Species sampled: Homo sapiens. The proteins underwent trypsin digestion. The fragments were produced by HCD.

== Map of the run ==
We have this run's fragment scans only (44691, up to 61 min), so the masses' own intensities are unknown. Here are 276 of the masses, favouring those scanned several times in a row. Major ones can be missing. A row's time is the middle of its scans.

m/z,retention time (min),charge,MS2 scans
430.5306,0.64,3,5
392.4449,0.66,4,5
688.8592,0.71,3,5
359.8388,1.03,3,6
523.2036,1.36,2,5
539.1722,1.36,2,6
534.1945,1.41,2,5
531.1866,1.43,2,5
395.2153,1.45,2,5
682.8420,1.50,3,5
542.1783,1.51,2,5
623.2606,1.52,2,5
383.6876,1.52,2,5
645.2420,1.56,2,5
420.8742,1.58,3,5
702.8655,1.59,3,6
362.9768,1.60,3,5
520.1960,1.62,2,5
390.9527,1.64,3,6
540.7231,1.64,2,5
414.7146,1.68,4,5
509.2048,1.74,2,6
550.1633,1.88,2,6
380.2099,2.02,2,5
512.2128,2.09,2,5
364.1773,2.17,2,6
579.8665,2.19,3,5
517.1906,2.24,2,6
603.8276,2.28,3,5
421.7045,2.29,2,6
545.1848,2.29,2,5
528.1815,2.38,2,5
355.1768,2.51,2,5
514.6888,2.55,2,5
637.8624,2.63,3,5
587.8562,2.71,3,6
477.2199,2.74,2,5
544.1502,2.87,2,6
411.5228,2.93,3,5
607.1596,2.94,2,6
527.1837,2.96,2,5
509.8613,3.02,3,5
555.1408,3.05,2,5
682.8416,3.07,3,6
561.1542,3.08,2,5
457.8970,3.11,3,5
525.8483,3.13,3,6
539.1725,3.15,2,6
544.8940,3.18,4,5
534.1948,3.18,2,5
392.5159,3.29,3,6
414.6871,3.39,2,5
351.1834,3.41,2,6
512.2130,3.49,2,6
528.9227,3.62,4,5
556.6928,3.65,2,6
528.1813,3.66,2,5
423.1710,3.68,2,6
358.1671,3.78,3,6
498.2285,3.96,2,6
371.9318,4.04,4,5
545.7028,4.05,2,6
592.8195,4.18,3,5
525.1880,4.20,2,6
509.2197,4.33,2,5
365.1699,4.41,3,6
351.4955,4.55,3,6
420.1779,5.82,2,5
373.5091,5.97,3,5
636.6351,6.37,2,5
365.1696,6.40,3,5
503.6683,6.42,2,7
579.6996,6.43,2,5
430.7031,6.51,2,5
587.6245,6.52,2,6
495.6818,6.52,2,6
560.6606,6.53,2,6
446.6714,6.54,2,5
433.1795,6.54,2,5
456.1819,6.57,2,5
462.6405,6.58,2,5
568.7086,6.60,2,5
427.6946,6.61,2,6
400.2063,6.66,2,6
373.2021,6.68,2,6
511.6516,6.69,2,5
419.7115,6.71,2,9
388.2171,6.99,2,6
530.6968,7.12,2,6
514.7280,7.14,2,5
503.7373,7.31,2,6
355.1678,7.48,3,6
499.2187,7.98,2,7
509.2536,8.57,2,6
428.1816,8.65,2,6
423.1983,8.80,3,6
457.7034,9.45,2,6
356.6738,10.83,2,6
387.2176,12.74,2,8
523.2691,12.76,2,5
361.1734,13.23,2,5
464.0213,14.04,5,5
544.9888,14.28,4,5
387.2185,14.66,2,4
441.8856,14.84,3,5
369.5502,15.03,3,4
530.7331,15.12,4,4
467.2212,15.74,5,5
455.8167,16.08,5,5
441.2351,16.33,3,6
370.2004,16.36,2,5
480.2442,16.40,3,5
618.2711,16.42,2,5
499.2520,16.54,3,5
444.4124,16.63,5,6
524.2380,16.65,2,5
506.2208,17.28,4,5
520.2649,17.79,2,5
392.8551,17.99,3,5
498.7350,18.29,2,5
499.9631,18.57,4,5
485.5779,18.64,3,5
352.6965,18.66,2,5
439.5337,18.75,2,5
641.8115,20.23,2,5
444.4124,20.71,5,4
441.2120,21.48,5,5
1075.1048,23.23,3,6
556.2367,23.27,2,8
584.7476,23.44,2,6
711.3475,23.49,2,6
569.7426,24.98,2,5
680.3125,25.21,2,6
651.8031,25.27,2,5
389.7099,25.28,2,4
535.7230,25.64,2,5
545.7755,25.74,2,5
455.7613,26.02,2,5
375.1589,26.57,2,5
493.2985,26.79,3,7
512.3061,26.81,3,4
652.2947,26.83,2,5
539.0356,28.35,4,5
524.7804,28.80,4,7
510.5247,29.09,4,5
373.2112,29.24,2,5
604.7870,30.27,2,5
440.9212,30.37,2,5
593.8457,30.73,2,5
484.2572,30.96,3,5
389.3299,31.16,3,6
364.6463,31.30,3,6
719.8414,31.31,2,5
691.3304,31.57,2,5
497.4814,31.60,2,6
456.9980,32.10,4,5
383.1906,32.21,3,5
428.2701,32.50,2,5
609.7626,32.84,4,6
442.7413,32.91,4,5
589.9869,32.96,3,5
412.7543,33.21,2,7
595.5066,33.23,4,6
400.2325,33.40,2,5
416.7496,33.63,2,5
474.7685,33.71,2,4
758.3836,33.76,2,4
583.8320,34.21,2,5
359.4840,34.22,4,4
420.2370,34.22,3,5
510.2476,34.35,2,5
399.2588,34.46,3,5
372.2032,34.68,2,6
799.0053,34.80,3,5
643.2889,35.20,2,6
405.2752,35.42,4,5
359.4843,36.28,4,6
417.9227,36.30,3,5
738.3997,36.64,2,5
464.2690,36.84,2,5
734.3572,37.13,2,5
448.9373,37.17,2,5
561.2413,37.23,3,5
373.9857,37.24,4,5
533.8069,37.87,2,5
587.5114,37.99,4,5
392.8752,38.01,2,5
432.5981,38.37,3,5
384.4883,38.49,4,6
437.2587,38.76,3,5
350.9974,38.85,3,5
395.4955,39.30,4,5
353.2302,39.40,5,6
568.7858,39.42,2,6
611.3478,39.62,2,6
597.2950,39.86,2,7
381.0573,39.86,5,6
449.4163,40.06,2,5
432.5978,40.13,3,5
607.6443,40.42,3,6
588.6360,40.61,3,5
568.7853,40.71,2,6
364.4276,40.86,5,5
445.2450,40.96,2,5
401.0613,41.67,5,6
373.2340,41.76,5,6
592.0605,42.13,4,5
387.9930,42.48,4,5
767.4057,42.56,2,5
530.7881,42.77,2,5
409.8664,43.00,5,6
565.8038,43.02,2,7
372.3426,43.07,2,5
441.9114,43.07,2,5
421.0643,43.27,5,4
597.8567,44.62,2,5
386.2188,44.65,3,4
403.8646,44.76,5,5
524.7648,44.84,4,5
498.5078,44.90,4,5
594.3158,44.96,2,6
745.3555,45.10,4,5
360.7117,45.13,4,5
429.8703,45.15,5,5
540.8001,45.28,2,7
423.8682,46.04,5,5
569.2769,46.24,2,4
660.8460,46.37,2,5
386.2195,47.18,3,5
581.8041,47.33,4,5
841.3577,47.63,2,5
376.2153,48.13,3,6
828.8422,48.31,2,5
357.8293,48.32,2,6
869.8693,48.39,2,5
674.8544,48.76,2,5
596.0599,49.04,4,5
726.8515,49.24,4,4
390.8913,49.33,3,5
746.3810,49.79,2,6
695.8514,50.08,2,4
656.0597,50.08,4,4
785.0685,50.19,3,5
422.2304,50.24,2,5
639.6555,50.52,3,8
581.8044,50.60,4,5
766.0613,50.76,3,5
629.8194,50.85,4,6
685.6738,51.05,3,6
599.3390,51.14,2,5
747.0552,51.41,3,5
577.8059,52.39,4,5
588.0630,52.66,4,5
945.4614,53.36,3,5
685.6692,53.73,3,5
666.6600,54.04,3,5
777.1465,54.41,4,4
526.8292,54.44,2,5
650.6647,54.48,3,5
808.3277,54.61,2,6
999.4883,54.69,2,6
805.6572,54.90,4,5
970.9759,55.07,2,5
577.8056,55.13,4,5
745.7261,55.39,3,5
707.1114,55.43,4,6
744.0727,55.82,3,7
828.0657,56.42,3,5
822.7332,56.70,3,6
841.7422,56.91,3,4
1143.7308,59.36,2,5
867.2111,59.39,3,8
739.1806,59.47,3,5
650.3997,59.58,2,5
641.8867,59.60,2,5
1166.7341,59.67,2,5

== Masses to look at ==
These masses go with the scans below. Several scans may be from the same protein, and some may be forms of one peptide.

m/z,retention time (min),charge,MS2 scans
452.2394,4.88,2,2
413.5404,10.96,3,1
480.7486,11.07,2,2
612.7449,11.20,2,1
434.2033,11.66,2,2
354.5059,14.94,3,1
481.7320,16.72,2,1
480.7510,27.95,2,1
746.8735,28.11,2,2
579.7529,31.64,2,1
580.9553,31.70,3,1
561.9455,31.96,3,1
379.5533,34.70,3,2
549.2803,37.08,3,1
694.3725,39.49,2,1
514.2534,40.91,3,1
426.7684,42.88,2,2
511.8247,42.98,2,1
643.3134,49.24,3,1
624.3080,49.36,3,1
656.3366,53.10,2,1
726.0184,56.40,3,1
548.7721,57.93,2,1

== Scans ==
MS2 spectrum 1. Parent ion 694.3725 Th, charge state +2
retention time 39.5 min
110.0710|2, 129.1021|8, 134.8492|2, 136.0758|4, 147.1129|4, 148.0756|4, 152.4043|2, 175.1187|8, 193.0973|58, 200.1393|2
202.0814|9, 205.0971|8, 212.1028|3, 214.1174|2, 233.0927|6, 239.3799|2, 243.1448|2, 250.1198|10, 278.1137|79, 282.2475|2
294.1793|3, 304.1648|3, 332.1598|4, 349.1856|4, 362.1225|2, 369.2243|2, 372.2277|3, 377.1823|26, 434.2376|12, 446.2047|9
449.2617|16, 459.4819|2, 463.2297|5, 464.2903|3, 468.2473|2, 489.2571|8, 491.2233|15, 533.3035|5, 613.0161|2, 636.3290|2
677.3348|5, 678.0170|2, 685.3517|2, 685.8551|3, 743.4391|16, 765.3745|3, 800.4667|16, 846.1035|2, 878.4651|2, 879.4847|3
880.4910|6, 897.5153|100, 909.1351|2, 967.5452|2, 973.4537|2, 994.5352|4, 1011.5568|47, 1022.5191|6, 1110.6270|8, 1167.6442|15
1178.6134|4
ID: [+57.0215]-YGVNPGPIVGTTR
Probability: 90%
Identified fragments: 175.1187 is y1 +R; 434.2376 is y4 +GTT; 533.3035 is y5 +V; 743.4391 is y7 +PI; 372.2277 is y7++; 800.4667 is y8 +G; 897.5153 is y9 +P; 449.2617 is y9++; 1011.5568 is y10 +N; 1110.6270 is y11 +V; 1167.6442 is y12 +G; 278.1137 is b2 +[+57.0215]-YG; 377.1823 is b3 +V; 491.2233 is b4 +N; 880.4910 is y9-NH3; 994.5352 is y10-NH3; 193.0973 is a1; 250.1198 is a2; 349.1856 is a3; 463.2297 is a4; 685.8551 is p-NH3++; 212.1028 is int(NP); 214.1174 is int(VN); 464.2903 is int(PGPIV); 136.0758 is Imm-Y

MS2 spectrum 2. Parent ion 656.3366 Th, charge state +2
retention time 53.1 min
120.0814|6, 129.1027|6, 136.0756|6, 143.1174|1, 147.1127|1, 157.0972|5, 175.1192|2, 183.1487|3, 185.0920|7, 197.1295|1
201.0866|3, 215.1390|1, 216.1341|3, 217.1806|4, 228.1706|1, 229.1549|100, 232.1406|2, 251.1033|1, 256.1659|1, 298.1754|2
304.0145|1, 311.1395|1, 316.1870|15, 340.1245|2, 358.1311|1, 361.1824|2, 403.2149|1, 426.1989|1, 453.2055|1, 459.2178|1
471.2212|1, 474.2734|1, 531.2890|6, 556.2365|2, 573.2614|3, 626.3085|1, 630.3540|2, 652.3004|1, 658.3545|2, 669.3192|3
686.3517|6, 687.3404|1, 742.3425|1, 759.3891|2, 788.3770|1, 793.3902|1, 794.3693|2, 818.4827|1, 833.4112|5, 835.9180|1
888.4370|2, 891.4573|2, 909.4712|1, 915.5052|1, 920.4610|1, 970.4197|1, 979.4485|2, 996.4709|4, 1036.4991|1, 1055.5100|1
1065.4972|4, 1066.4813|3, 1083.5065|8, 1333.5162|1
ID: SKENNIFYSPI
Probability: 98%
Identified fragments: 229.1549 is y2 +PI; 316.1870 is y3 +S; 626.3085 is y5 +FY; 216.1341 is b2 +SK; 459.2178 is b4 +EN; 573.2614 is b5 +N; 686.3517 is b6 +I; 833.4112 is b7 +F; 996.4709 is b8 +Y; 1083.5065 is b9 +S; 298.1754 is y3-H2O; 556.2365 is b5-NH3; 669.3192 is b6-NH3; 979.4485 is b8-NH3; 1065.4972 is b9-H2O; 1066.4813 is b9-NH3; 658.3545 is a6; 1055.5100 is a9; 157.0972 is int(SP-CO); 185.0920 is int(SP); 251.1033 is int(YS); 311.1395 is int(FY); 471.2212 is int(ENNI); 120.0814 is Imm-F; 136.0756 is Imm-Y

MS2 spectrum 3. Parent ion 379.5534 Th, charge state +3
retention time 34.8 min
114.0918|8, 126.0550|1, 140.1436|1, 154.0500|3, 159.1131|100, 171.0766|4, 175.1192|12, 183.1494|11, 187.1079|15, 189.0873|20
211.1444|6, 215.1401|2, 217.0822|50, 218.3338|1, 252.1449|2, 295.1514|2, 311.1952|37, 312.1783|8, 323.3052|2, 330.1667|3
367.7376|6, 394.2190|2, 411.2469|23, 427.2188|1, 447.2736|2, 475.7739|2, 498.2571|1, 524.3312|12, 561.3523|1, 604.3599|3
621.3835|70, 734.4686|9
ID: SVSELPIVHR
Probability: 99%
Identified fragments: 175.1192 is y1 +R; 312.1783 is y2 +H; 411.2469 is y3 +V; 524.3312 is y4 +I; 621.3835 is y5 +P; 311.1952 is y5++; 734.4686 is y6 +L; 367.7376 is y6++; 475.7739 is y8++ +SE; 187.1079 is b2 +SV; 295.1514 is y2-NH3; 394.2190 is y3-NH3; 604.3599 is y5-NH3; 498.2571 is b5-H2O; 159.1131 is a2; 183.1494 is int(LP-CO); 189.0873 is int(SE-CO); 211.1444 is int(LP); 217.0822 is int(SE); 330.1667 is int(SEL); 427.2188 is int(SELP); 447.2736 is int(PIVH)

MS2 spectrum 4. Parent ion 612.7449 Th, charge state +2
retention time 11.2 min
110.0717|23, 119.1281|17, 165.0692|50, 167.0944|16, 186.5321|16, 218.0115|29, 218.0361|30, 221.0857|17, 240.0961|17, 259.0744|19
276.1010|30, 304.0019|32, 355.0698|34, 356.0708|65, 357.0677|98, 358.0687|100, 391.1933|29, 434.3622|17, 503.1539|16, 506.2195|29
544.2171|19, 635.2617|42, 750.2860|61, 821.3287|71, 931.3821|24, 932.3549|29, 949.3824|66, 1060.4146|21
ID: M[+15.9949]QQADEDSER
Probability: 99%
Identified fragments: 391.1933 is y3 +SER; 506.2195 is y4 +D; 635.2617 is y5 +E; 750.2860 is y6 +D; 821.3287 is y7 +A; 949.3824 is y8 +Q; 276.1010 is b2 +M[+15.9949]Q; 931.3821 is y8-H2O; 932.3549 is y8-NH3; 1060.4146 is y9-NH3; 259.0744 is b2-NH3

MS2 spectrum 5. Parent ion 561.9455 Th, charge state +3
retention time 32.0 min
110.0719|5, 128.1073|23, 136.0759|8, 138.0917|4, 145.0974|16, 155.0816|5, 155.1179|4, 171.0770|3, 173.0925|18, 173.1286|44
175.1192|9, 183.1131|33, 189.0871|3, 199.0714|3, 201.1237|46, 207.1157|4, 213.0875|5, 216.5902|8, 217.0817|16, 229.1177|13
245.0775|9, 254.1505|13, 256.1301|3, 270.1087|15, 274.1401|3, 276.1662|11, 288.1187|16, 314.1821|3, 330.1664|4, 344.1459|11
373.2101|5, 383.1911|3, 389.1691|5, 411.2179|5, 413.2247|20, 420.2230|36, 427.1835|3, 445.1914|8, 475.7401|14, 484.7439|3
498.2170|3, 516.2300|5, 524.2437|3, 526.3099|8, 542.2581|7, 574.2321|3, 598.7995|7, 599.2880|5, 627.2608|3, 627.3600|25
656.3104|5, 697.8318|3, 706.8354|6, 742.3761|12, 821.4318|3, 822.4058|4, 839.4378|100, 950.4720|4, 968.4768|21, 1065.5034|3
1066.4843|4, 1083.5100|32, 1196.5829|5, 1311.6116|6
ID: VTATDLDEPDTLHTR
Probability: 99%
Identified fragments: 175.1192 is y1 +R; 276.1662 is y2 +T; 413.2247 is y3 +H; 207.1157 is y3++; 526.3099 is y4 +L; 627.3600 is y5 +T; 314.1821 is y5++; 742.3761 is y6 +D; 839.4378 is y7 +P; 420.2230 is y7++; 968.4768 is y8 +E; 484.7439 is y8++; 1083.5100 is y9 +D; 542.2581 is y9++; 1196.5829 is y10 +L; 598.7995 is y10++; 1311.6116 is y11 +D; 656.3104 is y11++; 706.8354 is y12++ +T; 201.1237 is b2 +VT; 373.2101 is b4 +AT; 821.4318 is y7-H2O; 822.4058 is y7-NH3; 411.2179 is y7-H2O++; 950.4720 is y8-H2O; 475.7401 is y8-H2O++; 1065.5034 is y9-H2O; 1066.4843 is y9-NH3; 697.8318 is y12-H2O++; 183.1131 is b2-H2O; 254.1505 is b3-H2O; 173.1286 is a2; 145.0974 is int(TA-CO); 155.0816 is int(TA-H2O); 173.0925 is int(TA); 189.0871 is int(TD-CO); 199.0714 is int(TD-H2O); 213.0875 is int(PD); 217.0817 is int(TD); 229.1177 is int(DL); 245.0775 is int(DE); 256.1301 is int(TAT-H2O); 270.1087 is int(ATD-H2O); 274.1401 is int(TAT); 288.1187 is int(ATD); 330.1664 is int(TDL); 344.1459 is int(DLD); 389.1691 is int(TATD); 445.1914 is int(TDLD); 110.0719 is Imm-H

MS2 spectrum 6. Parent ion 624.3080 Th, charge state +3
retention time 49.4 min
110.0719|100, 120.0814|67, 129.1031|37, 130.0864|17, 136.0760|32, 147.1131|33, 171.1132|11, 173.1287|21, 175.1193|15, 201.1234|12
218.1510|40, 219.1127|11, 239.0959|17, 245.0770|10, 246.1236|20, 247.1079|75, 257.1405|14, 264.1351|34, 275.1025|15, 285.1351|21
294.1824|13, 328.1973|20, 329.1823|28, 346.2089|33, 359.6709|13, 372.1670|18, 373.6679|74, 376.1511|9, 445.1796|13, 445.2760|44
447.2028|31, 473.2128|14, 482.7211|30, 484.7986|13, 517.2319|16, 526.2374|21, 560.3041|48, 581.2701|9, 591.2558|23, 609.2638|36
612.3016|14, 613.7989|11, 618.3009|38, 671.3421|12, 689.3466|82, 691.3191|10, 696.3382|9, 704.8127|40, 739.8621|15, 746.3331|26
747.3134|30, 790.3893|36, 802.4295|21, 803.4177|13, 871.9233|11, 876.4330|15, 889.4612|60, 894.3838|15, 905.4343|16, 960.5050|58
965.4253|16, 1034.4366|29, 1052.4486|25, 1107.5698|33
ID: QYTSFHFASLEDVQAK
Probability: 99%
Identified fragments: 147.1131 is y1 +K; 218.1510 is y2 +A; 346.2089 is y3 +Q; 445.2760 is y4 +V; 560.3041 is y5 +D; 689.3466 is y6 +E; 802.4295 is y7 +L; 889.4612 is y8 +S; 960.5050 is y9 +A; 1107.5698 is y10 +F; 739.8621 is y13++ +SFH; 790.3893 is y14++ +T; 871.9233 is y15++ +Y; 129.1031 is y1-H2O; 130.0864 is y1-NH3; 201.1234 is y2-NH3; 328.1973 is y3-H2O; 329.1823 is y3-NH3; 671.3421 is y6-H2O; 275.1025 is b2-NH3; 376.1511 is b3-NH3; 609.2638 is b5-H2O; 746.3331 is b6-H2O; 747.3134 is b6-NH3; 373.6679 is b6-H2O++; 894.3838 is b7-NH3; 447.2028 is b7-H2O++; 965.4253 is b8-NH3; 482.7211 is b8-H2O++; 1052.4486 is b9-NH3; 526.2374 is b9-H2O++; 704.8127 is b12-H2O++; 264.1351 is a2; 618.3009 is p-H2O+++; 219.1127 is int(FA); 245.0770 is int(ED); 257.1405 is int(FH-CO); 285.1351 is int(FH); 372.1670 is int(SFH); 473.2128 is int(TSFH); 110.0719 is Imm-H; 120.0814 is Imm-F; 136.0760 is Imm-Y

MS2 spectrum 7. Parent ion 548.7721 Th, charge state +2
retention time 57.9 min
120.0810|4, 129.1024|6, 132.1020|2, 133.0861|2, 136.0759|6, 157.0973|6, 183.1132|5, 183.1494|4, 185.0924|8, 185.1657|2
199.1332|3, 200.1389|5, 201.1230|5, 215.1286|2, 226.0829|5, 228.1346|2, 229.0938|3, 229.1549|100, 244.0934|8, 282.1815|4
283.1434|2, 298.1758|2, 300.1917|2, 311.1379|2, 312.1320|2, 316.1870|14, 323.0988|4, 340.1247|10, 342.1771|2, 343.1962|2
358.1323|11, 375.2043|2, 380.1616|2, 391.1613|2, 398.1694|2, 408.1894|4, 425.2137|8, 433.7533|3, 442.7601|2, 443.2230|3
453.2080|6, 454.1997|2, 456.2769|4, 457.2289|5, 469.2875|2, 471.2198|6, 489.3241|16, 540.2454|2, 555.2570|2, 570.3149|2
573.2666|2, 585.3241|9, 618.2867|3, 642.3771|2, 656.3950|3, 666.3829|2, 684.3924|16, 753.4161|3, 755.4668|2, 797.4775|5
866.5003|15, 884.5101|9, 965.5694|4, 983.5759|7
Compared with scan 2, the neutral mass is about 215.13 Da lighter. The peaks in common include scan 2's y2 and y3. Shifted by that mass: that scan's b4 to 244.0934 (b2 here), b5 to 358.1323 (b3 here), b6 to 471.2198 (b4 here), b7 to 618.2867 (b5 here).
ID: ENNIFYSPI
Probability: 99%
Identified fragments: 132.1020 is y1 +I; 229.1549 is y2 +P; 316.1870 is y3 +S; 244.0934 is b2 +EN; 358.1323 is b3 +N; 471.2198 is b4 +I; 618.2867 is b5 +F; 298.1758 is y3-H2O; 226.0829 is b2-H2O; 340.1247 is b3-H2O; 453.2080 is b4-H2O; 443.2230 is a4; 157.0973 is int(SP-CO); 185.0924 is int(SP); 200.1389 is int(NI-CO); 228.1346 is int(NI); 229.0938 is int(NN); 283.1434 is int(FY-CO); 311.1379 is int(FY); 342.1771 is int(NNI); 375.2043 is int(NIF); 380.1616 is int(FYS-H2O); 398.1694 is int(FYS); 120.0810 is Imm-F; 136.0759 is Imm-Y

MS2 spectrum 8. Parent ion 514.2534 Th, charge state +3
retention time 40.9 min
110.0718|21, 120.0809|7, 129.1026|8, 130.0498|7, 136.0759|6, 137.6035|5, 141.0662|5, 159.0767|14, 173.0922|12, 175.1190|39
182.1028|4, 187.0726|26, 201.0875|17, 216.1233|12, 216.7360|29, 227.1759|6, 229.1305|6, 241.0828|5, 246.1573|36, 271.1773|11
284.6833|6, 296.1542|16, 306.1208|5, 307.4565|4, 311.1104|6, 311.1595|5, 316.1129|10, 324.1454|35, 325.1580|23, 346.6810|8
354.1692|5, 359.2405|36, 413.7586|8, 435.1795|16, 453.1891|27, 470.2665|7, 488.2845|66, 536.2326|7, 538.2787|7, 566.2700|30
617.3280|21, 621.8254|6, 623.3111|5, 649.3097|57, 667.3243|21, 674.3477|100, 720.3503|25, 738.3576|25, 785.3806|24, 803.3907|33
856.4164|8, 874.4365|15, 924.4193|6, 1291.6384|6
ID: HWELTAEGEEIAR
Probability: 99%
Identified fragments: 175.1190 is y1 +R; 246.1573 is y2 +A; 359.2405 is y3 +I; 488.2845 is y4 +E; 617.3280 is y5 +E; 674.3477 is y6 +G; 803.3907 is y7 +E; 874.4365 is y8 +A; 324.1454 is b2 +HW; 453.1891 is b3 +E; 566.2700 is b4 +L; 667.3243 is b5 +T; 738.3576 is b6 +A; 924.4193 is b8 +EG; 229.1305 is y2-NH3; 470.2665 is y4-H2O; 785.3806 is y7-H2O; 856.4164 is y8-H2O; 435.1795 is b3-H2O; 649.3097 is b5-H2O; 325.1580 is b5-H2O++; 720.3503 is b6-H2O; 296.1542 is a2; 538.2787 is a4; 159.0767 is int(EG-CO); 173.0922 is int(TA); 187.0726 is int(EG); 201.0875 is int(AE); 316.1129 is int(EGE); 110.0718 is Imm-H

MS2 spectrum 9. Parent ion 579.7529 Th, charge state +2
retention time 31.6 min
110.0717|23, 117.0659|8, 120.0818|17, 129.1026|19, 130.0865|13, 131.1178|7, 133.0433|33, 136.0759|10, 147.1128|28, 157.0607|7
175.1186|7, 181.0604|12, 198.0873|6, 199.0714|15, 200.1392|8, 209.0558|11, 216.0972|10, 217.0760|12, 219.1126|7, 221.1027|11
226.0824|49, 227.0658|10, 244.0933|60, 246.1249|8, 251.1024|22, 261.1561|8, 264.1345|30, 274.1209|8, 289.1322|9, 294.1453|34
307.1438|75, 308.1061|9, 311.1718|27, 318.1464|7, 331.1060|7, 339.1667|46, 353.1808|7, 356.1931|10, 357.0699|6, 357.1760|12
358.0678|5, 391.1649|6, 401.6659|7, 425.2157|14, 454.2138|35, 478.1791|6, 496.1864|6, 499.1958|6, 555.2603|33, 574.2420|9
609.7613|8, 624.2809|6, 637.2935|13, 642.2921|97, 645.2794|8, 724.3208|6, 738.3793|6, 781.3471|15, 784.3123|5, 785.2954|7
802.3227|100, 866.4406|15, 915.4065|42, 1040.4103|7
ID: ENLC[+57.0215]STFC[+57.0215]K
Probability: 99%
Identified fragments: 147.1128 is y1 +K; 307.1438 is y2 +C[+57.0215]; 454.2138 is y3 +F; 555.2603 is y4 +T; 642.2921 is y5 +S; 802.3227 is y6 +C[+57.0215]; 401.6659 is y6++; 915.4065 is y7 +L; 244.0933 is b2 +EN; 357.1760 is b3 +L; 129.1026 is y1-H2O; 130.0865 is y1-NH3; 289.1322 is y2-H2O; 624.2809 is y5-H2O; 784.3123 is y6-H2O; 785.2954 is y6-NH3; 226.0824 is b2-H2O; 227.0658 is b2-NH3; 339.1667 is b3-H2O; 499.1958 is b4-H2O; 216.0972 is a2; 246.1249 is int(LC[+57.0215]-CO); 274.1209 is int(LC[+57.0215]); 308.1061 is int(FC[+57.0215]); 496.1864 is int(C[+57.0215]STF); 120.0818 is Imm-F; 133.0433 is Imm-C(cam)

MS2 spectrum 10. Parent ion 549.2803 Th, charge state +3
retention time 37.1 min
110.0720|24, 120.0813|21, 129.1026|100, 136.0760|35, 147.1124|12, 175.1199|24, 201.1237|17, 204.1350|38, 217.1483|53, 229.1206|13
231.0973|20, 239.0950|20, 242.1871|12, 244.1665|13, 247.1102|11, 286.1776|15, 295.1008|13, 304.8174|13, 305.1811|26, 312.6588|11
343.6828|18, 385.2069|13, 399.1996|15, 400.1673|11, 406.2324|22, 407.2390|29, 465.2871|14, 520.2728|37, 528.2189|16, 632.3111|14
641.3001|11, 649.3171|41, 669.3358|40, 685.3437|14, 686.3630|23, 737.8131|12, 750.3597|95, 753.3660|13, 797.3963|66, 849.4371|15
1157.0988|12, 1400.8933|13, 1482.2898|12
ID: [+57.0215]-VLHFDQVTENTTGK
Probability: 40%
Lower-ranked matches: VLH[+57.0215]FDQVTENTTGK, 30%; other, 30%
Too few site-determining ions to place the modification firmly.
Identified fragments, taking the likeliest candidate: 147.1124 is y1 +K; 204.1350 is y2 +G; 305.1811 is y3 +T; 406.2324 is y4 +T; 520.2728 is y5 +N; 649.3171 is y6 +E; 750.3597 is y7 +T; 849.4371 is y8 +V; 407.2390 is b3 +[+57.0215]-VLH; 669.3358 is b5 +FD; 797.3963 is b6 +Q; 399.1996 is b6++; 129.1026 is a1; 242.1871 is a2; 201.1237 is int(VT); 231.0973 is int(TE); 528.2189 is int(HFDQ); 110.0720 is Imm-H; 120.0813 is Imm-F

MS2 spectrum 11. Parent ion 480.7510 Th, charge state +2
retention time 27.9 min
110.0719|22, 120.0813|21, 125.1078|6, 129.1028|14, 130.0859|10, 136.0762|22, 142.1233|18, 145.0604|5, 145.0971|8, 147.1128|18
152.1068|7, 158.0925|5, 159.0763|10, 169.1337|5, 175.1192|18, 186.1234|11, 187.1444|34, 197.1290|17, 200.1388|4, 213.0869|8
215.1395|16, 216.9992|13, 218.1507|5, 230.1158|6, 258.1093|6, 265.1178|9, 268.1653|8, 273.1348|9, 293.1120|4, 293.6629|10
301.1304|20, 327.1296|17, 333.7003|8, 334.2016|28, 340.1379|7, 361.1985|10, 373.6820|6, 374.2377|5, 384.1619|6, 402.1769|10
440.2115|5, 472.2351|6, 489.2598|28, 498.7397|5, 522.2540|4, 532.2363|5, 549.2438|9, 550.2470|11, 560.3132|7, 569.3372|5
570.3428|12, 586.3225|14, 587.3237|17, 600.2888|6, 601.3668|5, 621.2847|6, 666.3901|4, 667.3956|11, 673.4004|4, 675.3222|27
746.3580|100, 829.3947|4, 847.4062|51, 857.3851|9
ID: LTAE[+57.0215]QWR
Probability: 90%
Identified fragments: 175.1192 is y1 +R; 361.1985 is y2 +W; 489.2598 is y3 +Q; 675.3222 is y4 +E[+57.0215]; 746.3580 is y5 +A; 373.6820 is y5++; 847.4062 is y6 +T; 215.1395 is b2 +LT; 158.0925 is y1-NH3; 829.3947 is y6-H2O; 197.1290 is b2-H2O; 268.1653 is b3-H2O; 187.1444 is a2; 230.1158 is int(AE[+57.0215]-CO); 258.1093 is int(AE[+57.0215])

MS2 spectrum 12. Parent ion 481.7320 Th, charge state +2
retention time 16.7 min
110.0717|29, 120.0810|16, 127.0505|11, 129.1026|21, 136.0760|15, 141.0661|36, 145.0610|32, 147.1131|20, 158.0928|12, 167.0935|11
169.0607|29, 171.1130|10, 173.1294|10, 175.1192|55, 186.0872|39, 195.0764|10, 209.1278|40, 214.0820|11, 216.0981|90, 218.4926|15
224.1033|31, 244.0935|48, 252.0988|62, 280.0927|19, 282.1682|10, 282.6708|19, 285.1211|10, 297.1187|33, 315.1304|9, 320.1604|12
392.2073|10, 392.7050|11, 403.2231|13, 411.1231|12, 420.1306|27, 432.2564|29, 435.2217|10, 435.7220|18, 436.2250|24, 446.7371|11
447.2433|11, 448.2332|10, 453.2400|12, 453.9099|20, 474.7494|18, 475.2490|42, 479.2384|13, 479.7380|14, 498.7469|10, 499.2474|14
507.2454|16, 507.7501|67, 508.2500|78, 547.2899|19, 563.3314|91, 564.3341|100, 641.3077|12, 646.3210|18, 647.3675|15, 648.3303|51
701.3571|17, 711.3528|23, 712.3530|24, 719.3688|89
ID: D[+57.0215]AATDVASR
Probability: 45%
Lower-ranked matches: [+57.0215]-DAATDVASR, 20%; other, 35%
Too few site-determining ions to place the modification firmly.
Identified fragments, taking the likeliest candidate: 175.1192 is y1 +R; 432.2564 is y4 +VAS; 547.2899 is y5 +D; 648.3303 is y6 +T; 719.3688 is y7 +A; 244.0935 is b2 +D[+57.0215]A; 315.1304 is b3 +A; 158.0928 is y1-NH3; 701.3571 is y7-H2O; 297.1187 is b3-H2O; 145.0610 is a1; 216.0981 is a2

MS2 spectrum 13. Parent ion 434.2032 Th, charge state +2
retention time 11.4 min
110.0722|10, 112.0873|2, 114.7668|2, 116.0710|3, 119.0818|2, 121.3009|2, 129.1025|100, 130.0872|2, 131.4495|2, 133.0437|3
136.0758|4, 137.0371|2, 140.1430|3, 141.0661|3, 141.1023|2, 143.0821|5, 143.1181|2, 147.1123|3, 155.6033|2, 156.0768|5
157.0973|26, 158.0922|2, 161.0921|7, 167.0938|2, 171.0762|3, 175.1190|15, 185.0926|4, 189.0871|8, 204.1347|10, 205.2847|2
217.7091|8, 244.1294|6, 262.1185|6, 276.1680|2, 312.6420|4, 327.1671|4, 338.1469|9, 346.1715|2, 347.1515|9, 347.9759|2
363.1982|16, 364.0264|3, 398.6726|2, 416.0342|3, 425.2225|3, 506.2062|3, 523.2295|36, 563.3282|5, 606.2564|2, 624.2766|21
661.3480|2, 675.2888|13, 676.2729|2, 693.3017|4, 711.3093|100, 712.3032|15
ID: GVSTC[+57.0215]STR
Probability: 99%
Identified fragments: 175.1190 is y1 +R; 276.1680 is y2 +T; 363.1982 is y3 +S; 523.2295 is y4 +C[+57.0215]; 262.1185 is y4++; 624.2766 is y5 +T; 312.6420 is y5++; 711.3093 is y6 +S; 157.0973 is b2 +GV; 244.1294 is b3 +S; 158.0922 is y1-NH3; 346.1715 is y3-NH3; 506.2062 is y4-NH3; 693.3017 is y6-H2O; 347.1515 is y6-H2O++; 327.1671 is b4-H2O; 129.1025 is a2; 161.0921 is int(ST-CO); 171.0762 is int(ST-H2O); 189.0871 is int(ST); 112.0873 is Imm-R-NH3; 133.0437 is Imm-C(cam)

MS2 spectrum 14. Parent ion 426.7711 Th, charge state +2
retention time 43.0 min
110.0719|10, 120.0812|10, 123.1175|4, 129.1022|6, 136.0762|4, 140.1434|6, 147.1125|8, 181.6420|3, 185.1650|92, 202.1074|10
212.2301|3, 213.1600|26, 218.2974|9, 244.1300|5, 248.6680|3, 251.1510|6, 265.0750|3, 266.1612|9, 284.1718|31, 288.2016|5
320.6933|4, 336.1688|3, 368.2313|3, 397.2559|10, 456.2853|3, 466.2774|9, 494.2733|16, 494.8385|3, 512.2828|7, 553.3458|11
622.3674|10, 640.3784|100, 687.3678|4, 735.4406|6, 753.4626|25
ID: VLSGVLHK
Probability: 99%
Identified fragments: 147.1125 is y1 +K; 284.1718 is y2 +H; 397.2559 is y3 +L; 248.6680 is y4++ +V; 553.3458 is y5 +G; 640.3784 is y6 +S; 320.6933 is y6++; 753.4626 is y7 +L; 213.1600 is b2 +VL; 456.2853 is b5 +SGV; 129.1022 is y1-H2O; 266.1612 is y2-H2O; 622.3674 is y6-H2O; 368.2313 is y7-H2O++; 185.1650 is a2; 244.1300 is int(SGV); 251.1510 is int(LH); 110.0719 is Imm-H

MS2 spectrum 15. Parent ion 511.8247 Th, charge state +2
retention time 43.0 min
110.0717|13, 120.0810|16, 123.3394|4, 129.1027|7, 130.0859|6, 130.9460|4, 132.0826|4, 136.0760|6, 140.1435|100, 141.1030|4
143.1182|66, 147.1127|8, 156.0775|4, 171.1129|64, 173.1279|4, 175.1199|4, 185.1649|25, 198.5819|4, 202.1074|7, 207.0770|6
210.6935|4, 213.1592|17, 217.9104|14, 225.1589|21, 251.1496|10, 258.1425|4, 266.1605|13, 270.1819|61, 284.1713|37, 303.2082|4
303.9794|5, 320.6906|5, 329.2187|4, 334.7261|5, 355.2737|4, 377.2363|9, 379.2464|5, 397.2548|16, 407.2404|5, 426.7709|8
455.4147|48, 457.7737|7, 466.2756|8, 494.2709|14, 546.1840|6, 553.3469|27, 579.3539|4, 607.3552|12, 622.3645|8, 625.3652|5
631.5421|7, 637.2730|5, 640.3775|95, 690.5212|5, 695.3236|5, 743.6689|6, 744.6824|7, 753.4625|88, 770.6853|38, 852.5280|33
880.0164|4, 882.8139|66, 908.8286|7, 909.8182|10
Relative to scan 14, this peptide measures about 170.11 Da heavier. Recurring here: that scan's y1, y2, y3, y5, y6, y6++ and y7.
ID: GLVLSGVLHK
Probability: 99%
Identified fragments: 147.1127 is y1 +K; 284.1713 is y2 +H; 397.2548 is y3 +L; 553.3469 is y5 +GV; 640.3775 is y6 +S; 320.6906 is y6++; 753.4625 is y7 +L; 377.2363 is y7++; 852.5280 is y8 +V; 426.7709 is y8++; 171.1129 is b2 +GL; 270.1819 is b3 +V; 129.1027 is y1-H2O; 130.0859 is y1-NH3; 266.1605 is y2-H2O; 379.2464 is y3-H2O; 622.3645 is y6-H2O; 143.1182 is a2; 185.1649 is int(LV-CO); 213.1592 is int(LV); 251.1496 is int(LH); 258.1425 is int(LSG); 407.2404 is int(GVLH); 110.0717 is Imm-H

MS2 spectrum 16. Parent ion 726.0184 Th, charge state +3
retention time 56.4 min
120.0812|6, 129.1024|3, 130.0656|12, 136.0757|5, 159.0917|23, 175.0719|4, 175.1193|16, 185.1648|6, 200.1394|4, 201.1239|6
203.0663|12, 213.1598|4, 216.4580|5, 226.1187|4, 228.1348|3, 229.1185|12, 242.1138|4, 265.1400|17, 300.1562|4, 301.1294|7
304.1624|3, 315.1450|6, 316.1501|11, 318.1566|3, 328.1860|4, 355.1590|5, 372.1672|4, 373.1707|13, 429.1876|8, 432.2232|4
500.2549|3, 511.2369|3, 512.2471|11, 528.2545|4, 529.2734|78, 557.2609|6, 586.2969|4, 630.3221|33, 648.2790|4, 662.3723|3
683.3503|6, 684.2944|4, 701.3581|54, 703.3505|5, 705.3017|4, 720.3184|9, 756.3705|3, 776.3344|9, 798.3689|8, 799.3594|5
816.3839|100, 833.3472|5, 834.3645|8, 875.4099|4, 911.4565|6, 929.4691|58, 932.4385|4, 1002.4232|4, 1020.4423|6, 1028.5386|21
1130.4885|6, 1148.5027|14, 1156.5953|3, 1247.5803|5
ID: SDLGPSYGGWQVLDATPQER
Probability: 99%
Identified fragments: 175.1193 is y1 +R; 304.1624 is y2 +E; 432.2232 is y3 +Q; 529.2734 is y4 +P; 265.1400 is y4++; 630.3221 is y5 +T; 701.3581 is y6 +A; 816.3839 is y7 +D; 929.4691 is y8 +L; 1028.5386 is y9 +V; 1156.5953 is y10 +Q; 203.0663 is b2 +SD; 316.1501 is b3 +L; 373.1707 is b4 +G; 557.2609 is b6 +PS; 720.3184 is b7 +Y; 834.3645 is b9 +GG; 1020.4423 is b10 +W; 1148.5027 is b11 +Q; 1247.5803 is b12 +V; 512.2471 is y4-NH3; 683.3503 is y6-H2O; 798.3689 is y7-H2O; 799.3594 is y7-NH3; 911.4565 is y8-H2O; 355.1590 is b4-H2O; 1002.4232 is b10-H2O; 1130.4885 is b11-H2O; 175.0719 is a2; 185.1648 is int(VL-CO); 200.1394 is int(QV-CO); 201.1239 is int(DL-CO); 213.1598 is int(VL); 226.1187 is int(PQ); 228.1348 is int(QV); 229.1185 is int(DL); 242.1138 is int(GPS); 300.1562 is int(LDA); 301.1294 is int(GGW); 315.1450 is int(WQ); 328.1860 is int(VLD); 372.1672 is int(GWQ); 429.1876 is int(GGWQ); 648.2790 is int(PSYGGW); 136.0757 is Imm-Y; 159.0917 is Imm-W

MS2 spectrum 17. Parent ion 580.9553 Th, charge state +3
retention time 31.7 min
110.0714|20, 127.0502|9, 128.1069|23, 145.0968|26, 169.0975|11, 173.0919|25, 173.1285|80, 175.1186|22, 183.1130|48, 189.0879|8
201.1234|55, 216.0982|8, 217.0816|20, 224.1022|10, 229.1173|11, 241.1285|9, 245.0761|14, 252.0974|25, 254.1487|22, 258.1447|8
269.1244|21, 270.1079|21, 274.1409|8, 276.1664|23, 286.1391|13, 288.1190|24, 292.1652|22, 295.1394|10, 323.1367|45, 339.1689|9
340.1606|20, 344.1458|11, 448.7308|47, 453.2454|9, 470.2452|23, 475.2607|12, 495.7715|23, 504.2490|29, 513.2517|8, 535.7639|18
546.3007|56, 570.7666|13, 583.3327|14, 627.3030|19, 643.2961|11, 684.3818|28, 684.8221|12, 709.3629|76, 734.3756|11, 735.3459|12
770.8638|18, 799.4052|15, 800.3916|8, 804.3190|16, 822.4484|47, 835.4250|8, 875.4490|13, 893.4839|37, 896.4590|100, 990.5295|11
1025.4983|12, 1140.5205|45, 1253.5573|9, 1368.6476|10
Compared with scan 5, this peptide measures about 57.03 Da heavier. Recurring here: scan 5's b2, y1 and y2. Moved by the same mass: that scan's y3 to 470.2452, y4 to 583.3327, y5 to 684.3818, y6 to 799.4052, y7 to 896.4590.
ID: VTATDLDEPDTLH[+57.0215]TR
Probability: 90%
Identified fragments: 175.1186 is y1 +R; 276.1664 is y2 +T; 470.2452 is y3 +H[+57.0215]; 583.3327 is y4 +L; 292.1652 is y4++; 684.3818 is y5 +T; 799.4052 is y6 +D; 896.4590 is y7 +P; 448.7308 is y7++; 1025.4983 is y8 +E; 513.2517 is y8++; 1140.5205 is y9 +D; 570.7666 is y9++; 627.3030 is y10++ +L; 1368.6476 is y11 +D; 684.8221 is y11++; 735.3459 is y12++ +T; 770.8638 is y13++ +A; 201.1234 is b2 +VT; 504.2490 is y8-H2O++; 183.1130 is b2-H2O; 254.1487 is b3-H2O; 173.1285 is a2; 145.0968 is int(TA-CO); 173.0919 is int(TA); 189.0879 is int(TD-CO); 217.0816 is int(TD); 229.1173 is int(DL); 245.0761 is int(DE); 270.1079 is int(ATD-H2O); 274.1409 is int(TAT); 288.1190 is int(ATD); 344.1458 is int(DLD); 110.0714 is Imm-H

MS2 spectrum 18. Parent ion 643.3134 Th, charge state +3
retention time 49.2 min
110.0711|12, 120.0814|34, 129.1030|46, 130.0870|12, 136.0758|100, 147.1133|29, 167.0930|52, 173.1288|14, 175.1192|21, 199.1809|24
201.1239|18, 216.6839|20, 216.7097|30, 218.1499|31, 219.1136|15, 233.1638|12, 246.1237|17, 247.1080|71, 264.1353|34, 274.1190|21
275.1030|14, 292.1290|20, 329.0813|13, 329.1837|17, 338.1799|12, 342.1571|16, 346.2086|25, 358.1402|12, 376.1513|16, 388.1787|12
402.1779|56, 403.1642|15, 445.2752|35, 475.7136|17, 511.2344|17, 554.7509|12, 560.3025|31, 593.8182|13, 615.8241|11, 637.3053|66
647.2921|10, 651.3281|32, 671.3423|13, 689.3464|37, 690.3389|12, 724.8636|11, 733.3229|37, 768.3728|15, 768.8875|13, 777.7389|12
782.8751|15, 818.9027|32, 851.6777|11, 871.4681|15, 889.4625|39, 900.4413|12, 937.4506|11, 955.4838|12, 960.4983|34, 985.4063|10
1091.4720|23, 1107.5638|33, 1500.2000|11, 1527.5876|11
Against scan 6, the neutral mass is about 57.02 Da heavier. Recurring here: that scan's y2, y3, y4, y5, y6, y8, y9 and y10. Shifted by that mass, divided by the ion's charge: that scan's y13++ to 768.3728, y14++ to 818.9027, y15++ to 900.4413.
ID: QYTSFH[+57.0215]FASLEDVQAK
Probability: 90%
Identified fragments: 147.1133 is y1 +K; 218.1499 is y2 +A; 346.2086 is y3 +Q; 445.2752 is y4 +V; 560.3025 is y5 +D; 689.3464 is y6 +E; 889.4625 is y8 +SL; 960.4983 is y9 +A; 1107.5638 is y10 +F; 651.3281 is y11++ +H[+57.0215]; 724.8636 is y12++ +F; 768.3728 is y13++ +S; 818.9027 is y14++ +T; 900.4413 is y15++ +Y; 292.1290 is b2 +QY; 129.1030 is y1-H2O; 130.0870 is y1-NH3; 201.1239 is y2-NH3; 329.1837 is y3-NH3; 671.3423 is y6-H2O; 274.1190 is b2-H2O; 275.1030 is b2-NH3; 376.1513 is b3-NH3; 402.1779 is b6-H2O++; 475.7136 is b7-H2O++; 511.2344 is b8-H2O++; 554.7509 is b9-H2O++; 733.3229 is b12-H2O++; 264.1353 is a2; 637.3053 is p-H2O+++; 219.1136 is int(FA); 342.1571 is int(FH[+57.0215]); 110.0711 is Imm-H; 120.0814 is Imm-F; 136.0758 is Imm-Y

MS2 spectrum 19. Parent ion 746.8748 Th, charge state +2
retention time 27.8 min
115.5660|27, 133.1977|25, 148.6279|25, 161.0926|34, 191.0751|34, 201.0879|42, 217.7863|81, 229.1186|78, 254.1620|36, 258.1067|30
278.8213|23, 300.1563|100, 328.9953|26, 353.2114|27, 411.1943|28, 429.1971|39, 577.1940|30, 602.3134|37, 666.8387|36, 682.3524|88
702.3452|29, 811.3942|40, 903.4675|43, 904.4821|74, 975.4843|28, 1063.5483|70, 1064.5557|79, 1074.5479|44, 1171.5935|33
ID: LDAEPRPPPTQ[+0.9840]EAA
Probability: 90%
Lower-ranked matches: LDAEPRPPPTQEAA via the M+1 peak, 5%
The extra dalton could be deamidation or an isotope peak.
Identified fragments, taking the likeliest candidate: 161.0926 is y2 +AA; 811.3942 is y8; 1064.5557 is y10 +PR; 229.1186 is b2 +LD; 300.1563 is b3 +A; 429.1971 is b4 +E; 682.3524 is b6 +PR; 1074.5479 is b10; 602.3134 is b11++ +Q[+0.9840]; 702.3452 is b13++ +EA; 411.1943 is b4-H2O; 201.0879 is int(AE); 254.1620 is int(PR)

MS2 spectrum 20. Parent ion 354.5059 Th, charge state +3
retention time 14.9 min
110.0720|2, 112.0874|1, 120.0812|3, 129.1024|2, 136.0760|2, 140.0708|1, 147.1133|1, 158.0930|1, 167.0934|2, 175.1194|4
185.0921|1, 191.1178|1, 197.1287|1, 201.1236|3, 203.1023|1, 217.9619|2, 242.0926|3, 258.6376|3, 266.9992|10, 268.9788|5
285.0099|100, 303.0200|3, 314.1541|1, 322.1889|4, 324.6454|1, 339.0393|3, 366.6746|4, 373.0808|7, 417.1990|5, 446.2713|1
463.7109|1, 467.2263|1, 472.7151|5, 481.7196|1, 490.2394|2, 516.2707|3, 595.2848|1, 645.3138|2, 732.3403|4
ID: VETSEH[+57.0215]FR
Probability: 90%
Identified fragments: 175.1194 is y1 +R; 322.1889 is y2 +F; 516.2707 is y3 +H[+57.0215]; 258.6376 is y3++; 645.3138 is y4 +E; 732.3403 is y5 +S; 366.6746 is y5++; 481.7196 is y7++ +ET; 417.1990 is b4; 158.0930 is y1-NH3; 314.1541 is y4-H2O++; 472.7151 is y7-H2O++; 201.1236 is a2; 110.0720 is Imm-H; 112.0874 is Imm-R-NH3; 120.0812 is Imm-F

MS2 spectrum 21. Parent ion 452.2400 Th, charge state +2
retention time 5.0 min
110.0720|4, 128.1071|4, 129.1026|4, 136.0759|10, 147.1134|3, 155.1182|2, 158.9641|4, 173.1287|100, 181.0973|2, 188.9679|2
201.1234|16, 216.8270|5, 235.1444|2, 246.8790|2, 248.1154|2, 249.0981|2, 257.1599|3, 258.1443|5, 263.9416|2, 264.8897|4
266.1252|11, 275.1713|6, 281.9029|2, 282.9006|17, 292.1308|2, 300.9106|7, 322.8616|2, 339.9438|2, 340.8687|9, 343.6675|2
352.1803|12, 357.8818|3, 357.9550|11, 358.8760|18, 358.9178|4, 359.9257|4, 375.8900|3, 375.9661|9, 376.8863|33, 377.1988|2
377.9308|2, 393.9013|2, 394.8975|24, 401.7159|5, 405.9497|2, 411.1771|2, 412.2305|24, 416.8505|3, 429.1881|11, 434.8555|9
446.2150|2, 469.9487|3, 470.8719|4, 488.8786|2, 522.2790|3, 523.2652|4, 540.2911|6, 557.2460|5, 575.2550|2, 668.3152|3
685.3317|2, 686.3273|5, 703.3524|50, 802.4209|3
ID: TVYQHQK
Probability: 99%
Identified fragments: 147.1134 is y1 +K; 275.1713 is y2 +Q; 412.2305 is y3 +H; 540.2911 is y4 +Q; 703.3524 is y5 +Y; 352.1803 is y5++; 802.4209 is y6 +V; 401.7159 is y6++; 201.1234 is b2 +TV; 129.1026 is y1-H2O; 257.1599 is y2-H2O; 258.1443 is y2-NH3; 522.2790 is y4-H2O; 523.2652 is y4-NH3; 686.3273 is y5-NH3; 343.6675 is y5-NH3++; 173.1287 is a2; 266.1252 is int(QH); 292.1308 is int(YQ); 429.1881 is int(YQH); 557.2460 is int(YQHQ); 110.0720 is Imm-H; 136.0759 is Imm-Y

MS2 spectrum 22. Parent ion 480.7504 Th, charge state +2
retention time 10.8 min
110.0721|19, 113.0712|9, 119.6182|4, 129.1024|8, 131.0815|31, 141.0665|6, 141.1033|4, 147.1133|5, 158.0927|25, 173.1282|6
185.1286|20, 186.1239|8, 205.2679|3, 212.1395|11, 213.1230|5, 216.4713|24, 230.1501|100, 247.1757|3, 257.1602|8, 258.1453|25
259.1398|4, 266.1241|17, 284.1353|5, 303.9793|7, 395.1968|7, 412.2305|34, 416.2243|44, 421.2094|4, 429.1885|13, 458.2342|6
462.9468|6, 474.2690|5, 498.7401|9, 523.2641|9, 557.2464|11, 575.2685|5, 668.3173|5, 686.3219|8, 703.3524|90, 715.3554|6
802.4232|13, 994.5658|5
Relative to scan 21, the neutral mass is about 57.02 Da heavier. Shared peaks include scan 21's y1, y3, y5 and y6. Moved by the same mass: scan 21's b2 to 258.1453.
ID: [+57.0215]-TVYQHQK
Probability: 85%
Lower-ranked matches: other, 15%
Identified fragments: 147.1133 is y1 +K; 412.2305 is y3 +HQ; 703.3524 is y5 +YQ; 802.4232 is y6 +V; 258.1453 is b2 +[+57.0215]-TV; 421.2094 is b3 +Y; 686.3219 is b5 +QH; 129.1024 is y1-H2O; 257.1602 is y2-H2O; 523.2641 is y4-NH3; 668.3173 is b5-H2O; 131.0815 is a1; 230.1501 is a2; 266.1241 is int(QH); 429.1885 is int(YQH); 557.2464 is int(YQHQ); 110.0721 is Imm-H

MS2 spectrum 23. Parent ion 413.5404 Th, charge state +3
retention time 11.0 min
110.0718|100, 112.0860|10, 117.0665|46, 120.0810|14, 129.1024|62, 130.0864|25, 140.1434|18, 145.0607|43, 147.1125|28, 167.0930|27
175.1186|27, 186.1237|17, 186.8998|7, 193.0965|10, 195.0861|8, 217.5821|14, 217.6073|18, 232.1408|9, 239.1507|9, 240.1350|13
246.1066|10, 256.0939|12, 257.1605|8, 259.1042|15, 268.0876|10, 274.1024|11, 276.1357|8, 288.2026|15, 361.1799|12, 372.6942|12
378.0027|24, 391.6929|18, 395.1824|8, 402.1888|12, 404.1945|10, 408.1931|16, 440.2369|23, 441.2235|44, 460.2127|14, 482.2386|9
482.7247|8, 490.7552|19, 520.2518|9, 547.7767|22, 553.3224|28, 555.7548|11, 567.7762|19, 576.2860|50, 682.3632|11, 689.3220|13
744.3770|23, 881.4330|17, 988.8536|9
ID: SGNVHH[+57.0215]QFQK
Probability: 70%
Lower-ranked matches: other, 30%
Identified fragments: 147.1125 is y1 +K; 744.3770 is y5; 372.6942 is y5++; 881.4330 is y6 +H; 441.2235 is y6++; 490.7552 is y7++ +V; 547.7767 is y8++ +N; 576.2860 is y9++ +G; 145.0607 is b2 +SG; 259.1042 is b3 +N; 689.3220 is b6 +VHH[+57.0215]; 482.7247 is b8++ +QF; 129.1024 is y1-H2O; 130.0864 is y1-NH3; 257.1605 is y2-H2O; 482.2386 is y7-NH3++; 567.7762 is y9-NH3++; 117.0665 is a2; 276.1357 is int(QF); 404.1945 is int(QFQ); 110.0718 is Imm-H; 120.0810 is Imm-F

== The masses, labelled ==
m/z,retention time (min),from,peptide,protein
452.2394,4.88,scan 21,TVYQHQK,"CSN1S2 of Bos taurus, a contaminant"
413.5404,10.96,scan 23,SGNVHH[+57.0215]QFQK (uncertain),"SERPINB3 (or a close relative), if the peptide is right"
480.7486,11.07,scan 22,[+57.0215]-TVYQHQK,"CSN1S2 of Bos taurus, a contaminant"
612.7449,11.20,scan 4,M[+15.9949]QQADEDSER,IFIT2
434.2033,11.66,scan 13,GVSTC[+57.0215]STR,"KRT13 (or a close relative), a contaminant"
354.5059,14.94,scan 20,VETSEH[+57.0215]FR,TMPO
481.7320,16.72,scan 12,D[+57.0215]AATDVASR (only a guess),"TGM3, if the peptide is right"
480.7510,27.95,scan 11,LTAE[+57.0215]QWR,-
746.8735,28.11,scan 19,LDAEPRPPPTQ[+0.9840]EAA,FARSA
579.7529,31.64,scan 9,ENLC[+57.0215]STFC[+57.0215]K,"CSN1S2 of Bos taurus, a contaminant"
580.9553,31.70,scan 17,VTATDLDEPDTLH[+57.0215]TR,"DSC1, a contaminant"
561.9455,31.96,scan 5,VTATDLDEPDTLHTR,"DSC1, a contaminant"
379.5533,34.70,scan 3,SVSELPIVHR,-
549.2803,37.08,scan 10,[+57.0215]-VLHFDQVTENTTGK (only a guess),"SERPINB3, if the peptide is right"
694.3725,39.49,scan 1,[+57.0215]-YGVNPGPIVGTTR,TMPO
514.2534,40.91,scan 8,HWELTAEGEEIAR,FARSA
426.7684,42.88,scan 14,VLSGVLHK,SERPINB3
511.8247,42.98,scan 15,GLVLSGVLHK,SERPINB3
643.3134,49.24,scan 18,QYTSFH[+57.0215]FASLEDVQAK,SERPINB3
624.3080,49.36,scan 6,QYTSFHFASLEDVQAK,SERPINB3
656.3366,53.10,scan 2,SKENNIFYSPI,SERPINB3 (or a close relative)
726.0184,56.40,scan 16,SDLGPSYGGWQVLDATPQER,TGM3
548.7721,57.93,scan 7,ENNIFYSPI,SERPINB3 (or a close relative)

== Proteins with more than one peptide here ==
- Scans 1 and 20: 2 peptides of Lamina-associated polypeptide 2, isoforms beta/gamma (TMPO, P42167). These scans cover residues 127-139 and 262-269 of its 454 residues.
- Scans 2, 6, 7, 14, 15 and 18: 5 peptides of Serpin B3 (SERPINB3, P29508). These scans cover residues 22-32, 215-230 and 322-331 of its 390 residues. 2 of the peptides could also come from a close relative. Scans 10 and 23 may belong here too.
- Scans 8 and 19: 2 peptides of Phenylalanine--tRNA ligase alpha subunit (FARSA, Q9Y285). These scans cover residues 60-72 and 495-508 of its 508 residues.
- Scans 9, 21 and 22: 2 peptides of Alpha-S2-casein (CSN1S2, P02663, Bos taurus), a common contaminant. These scans cover residues 48-56 and 197-203 of its 222 residues.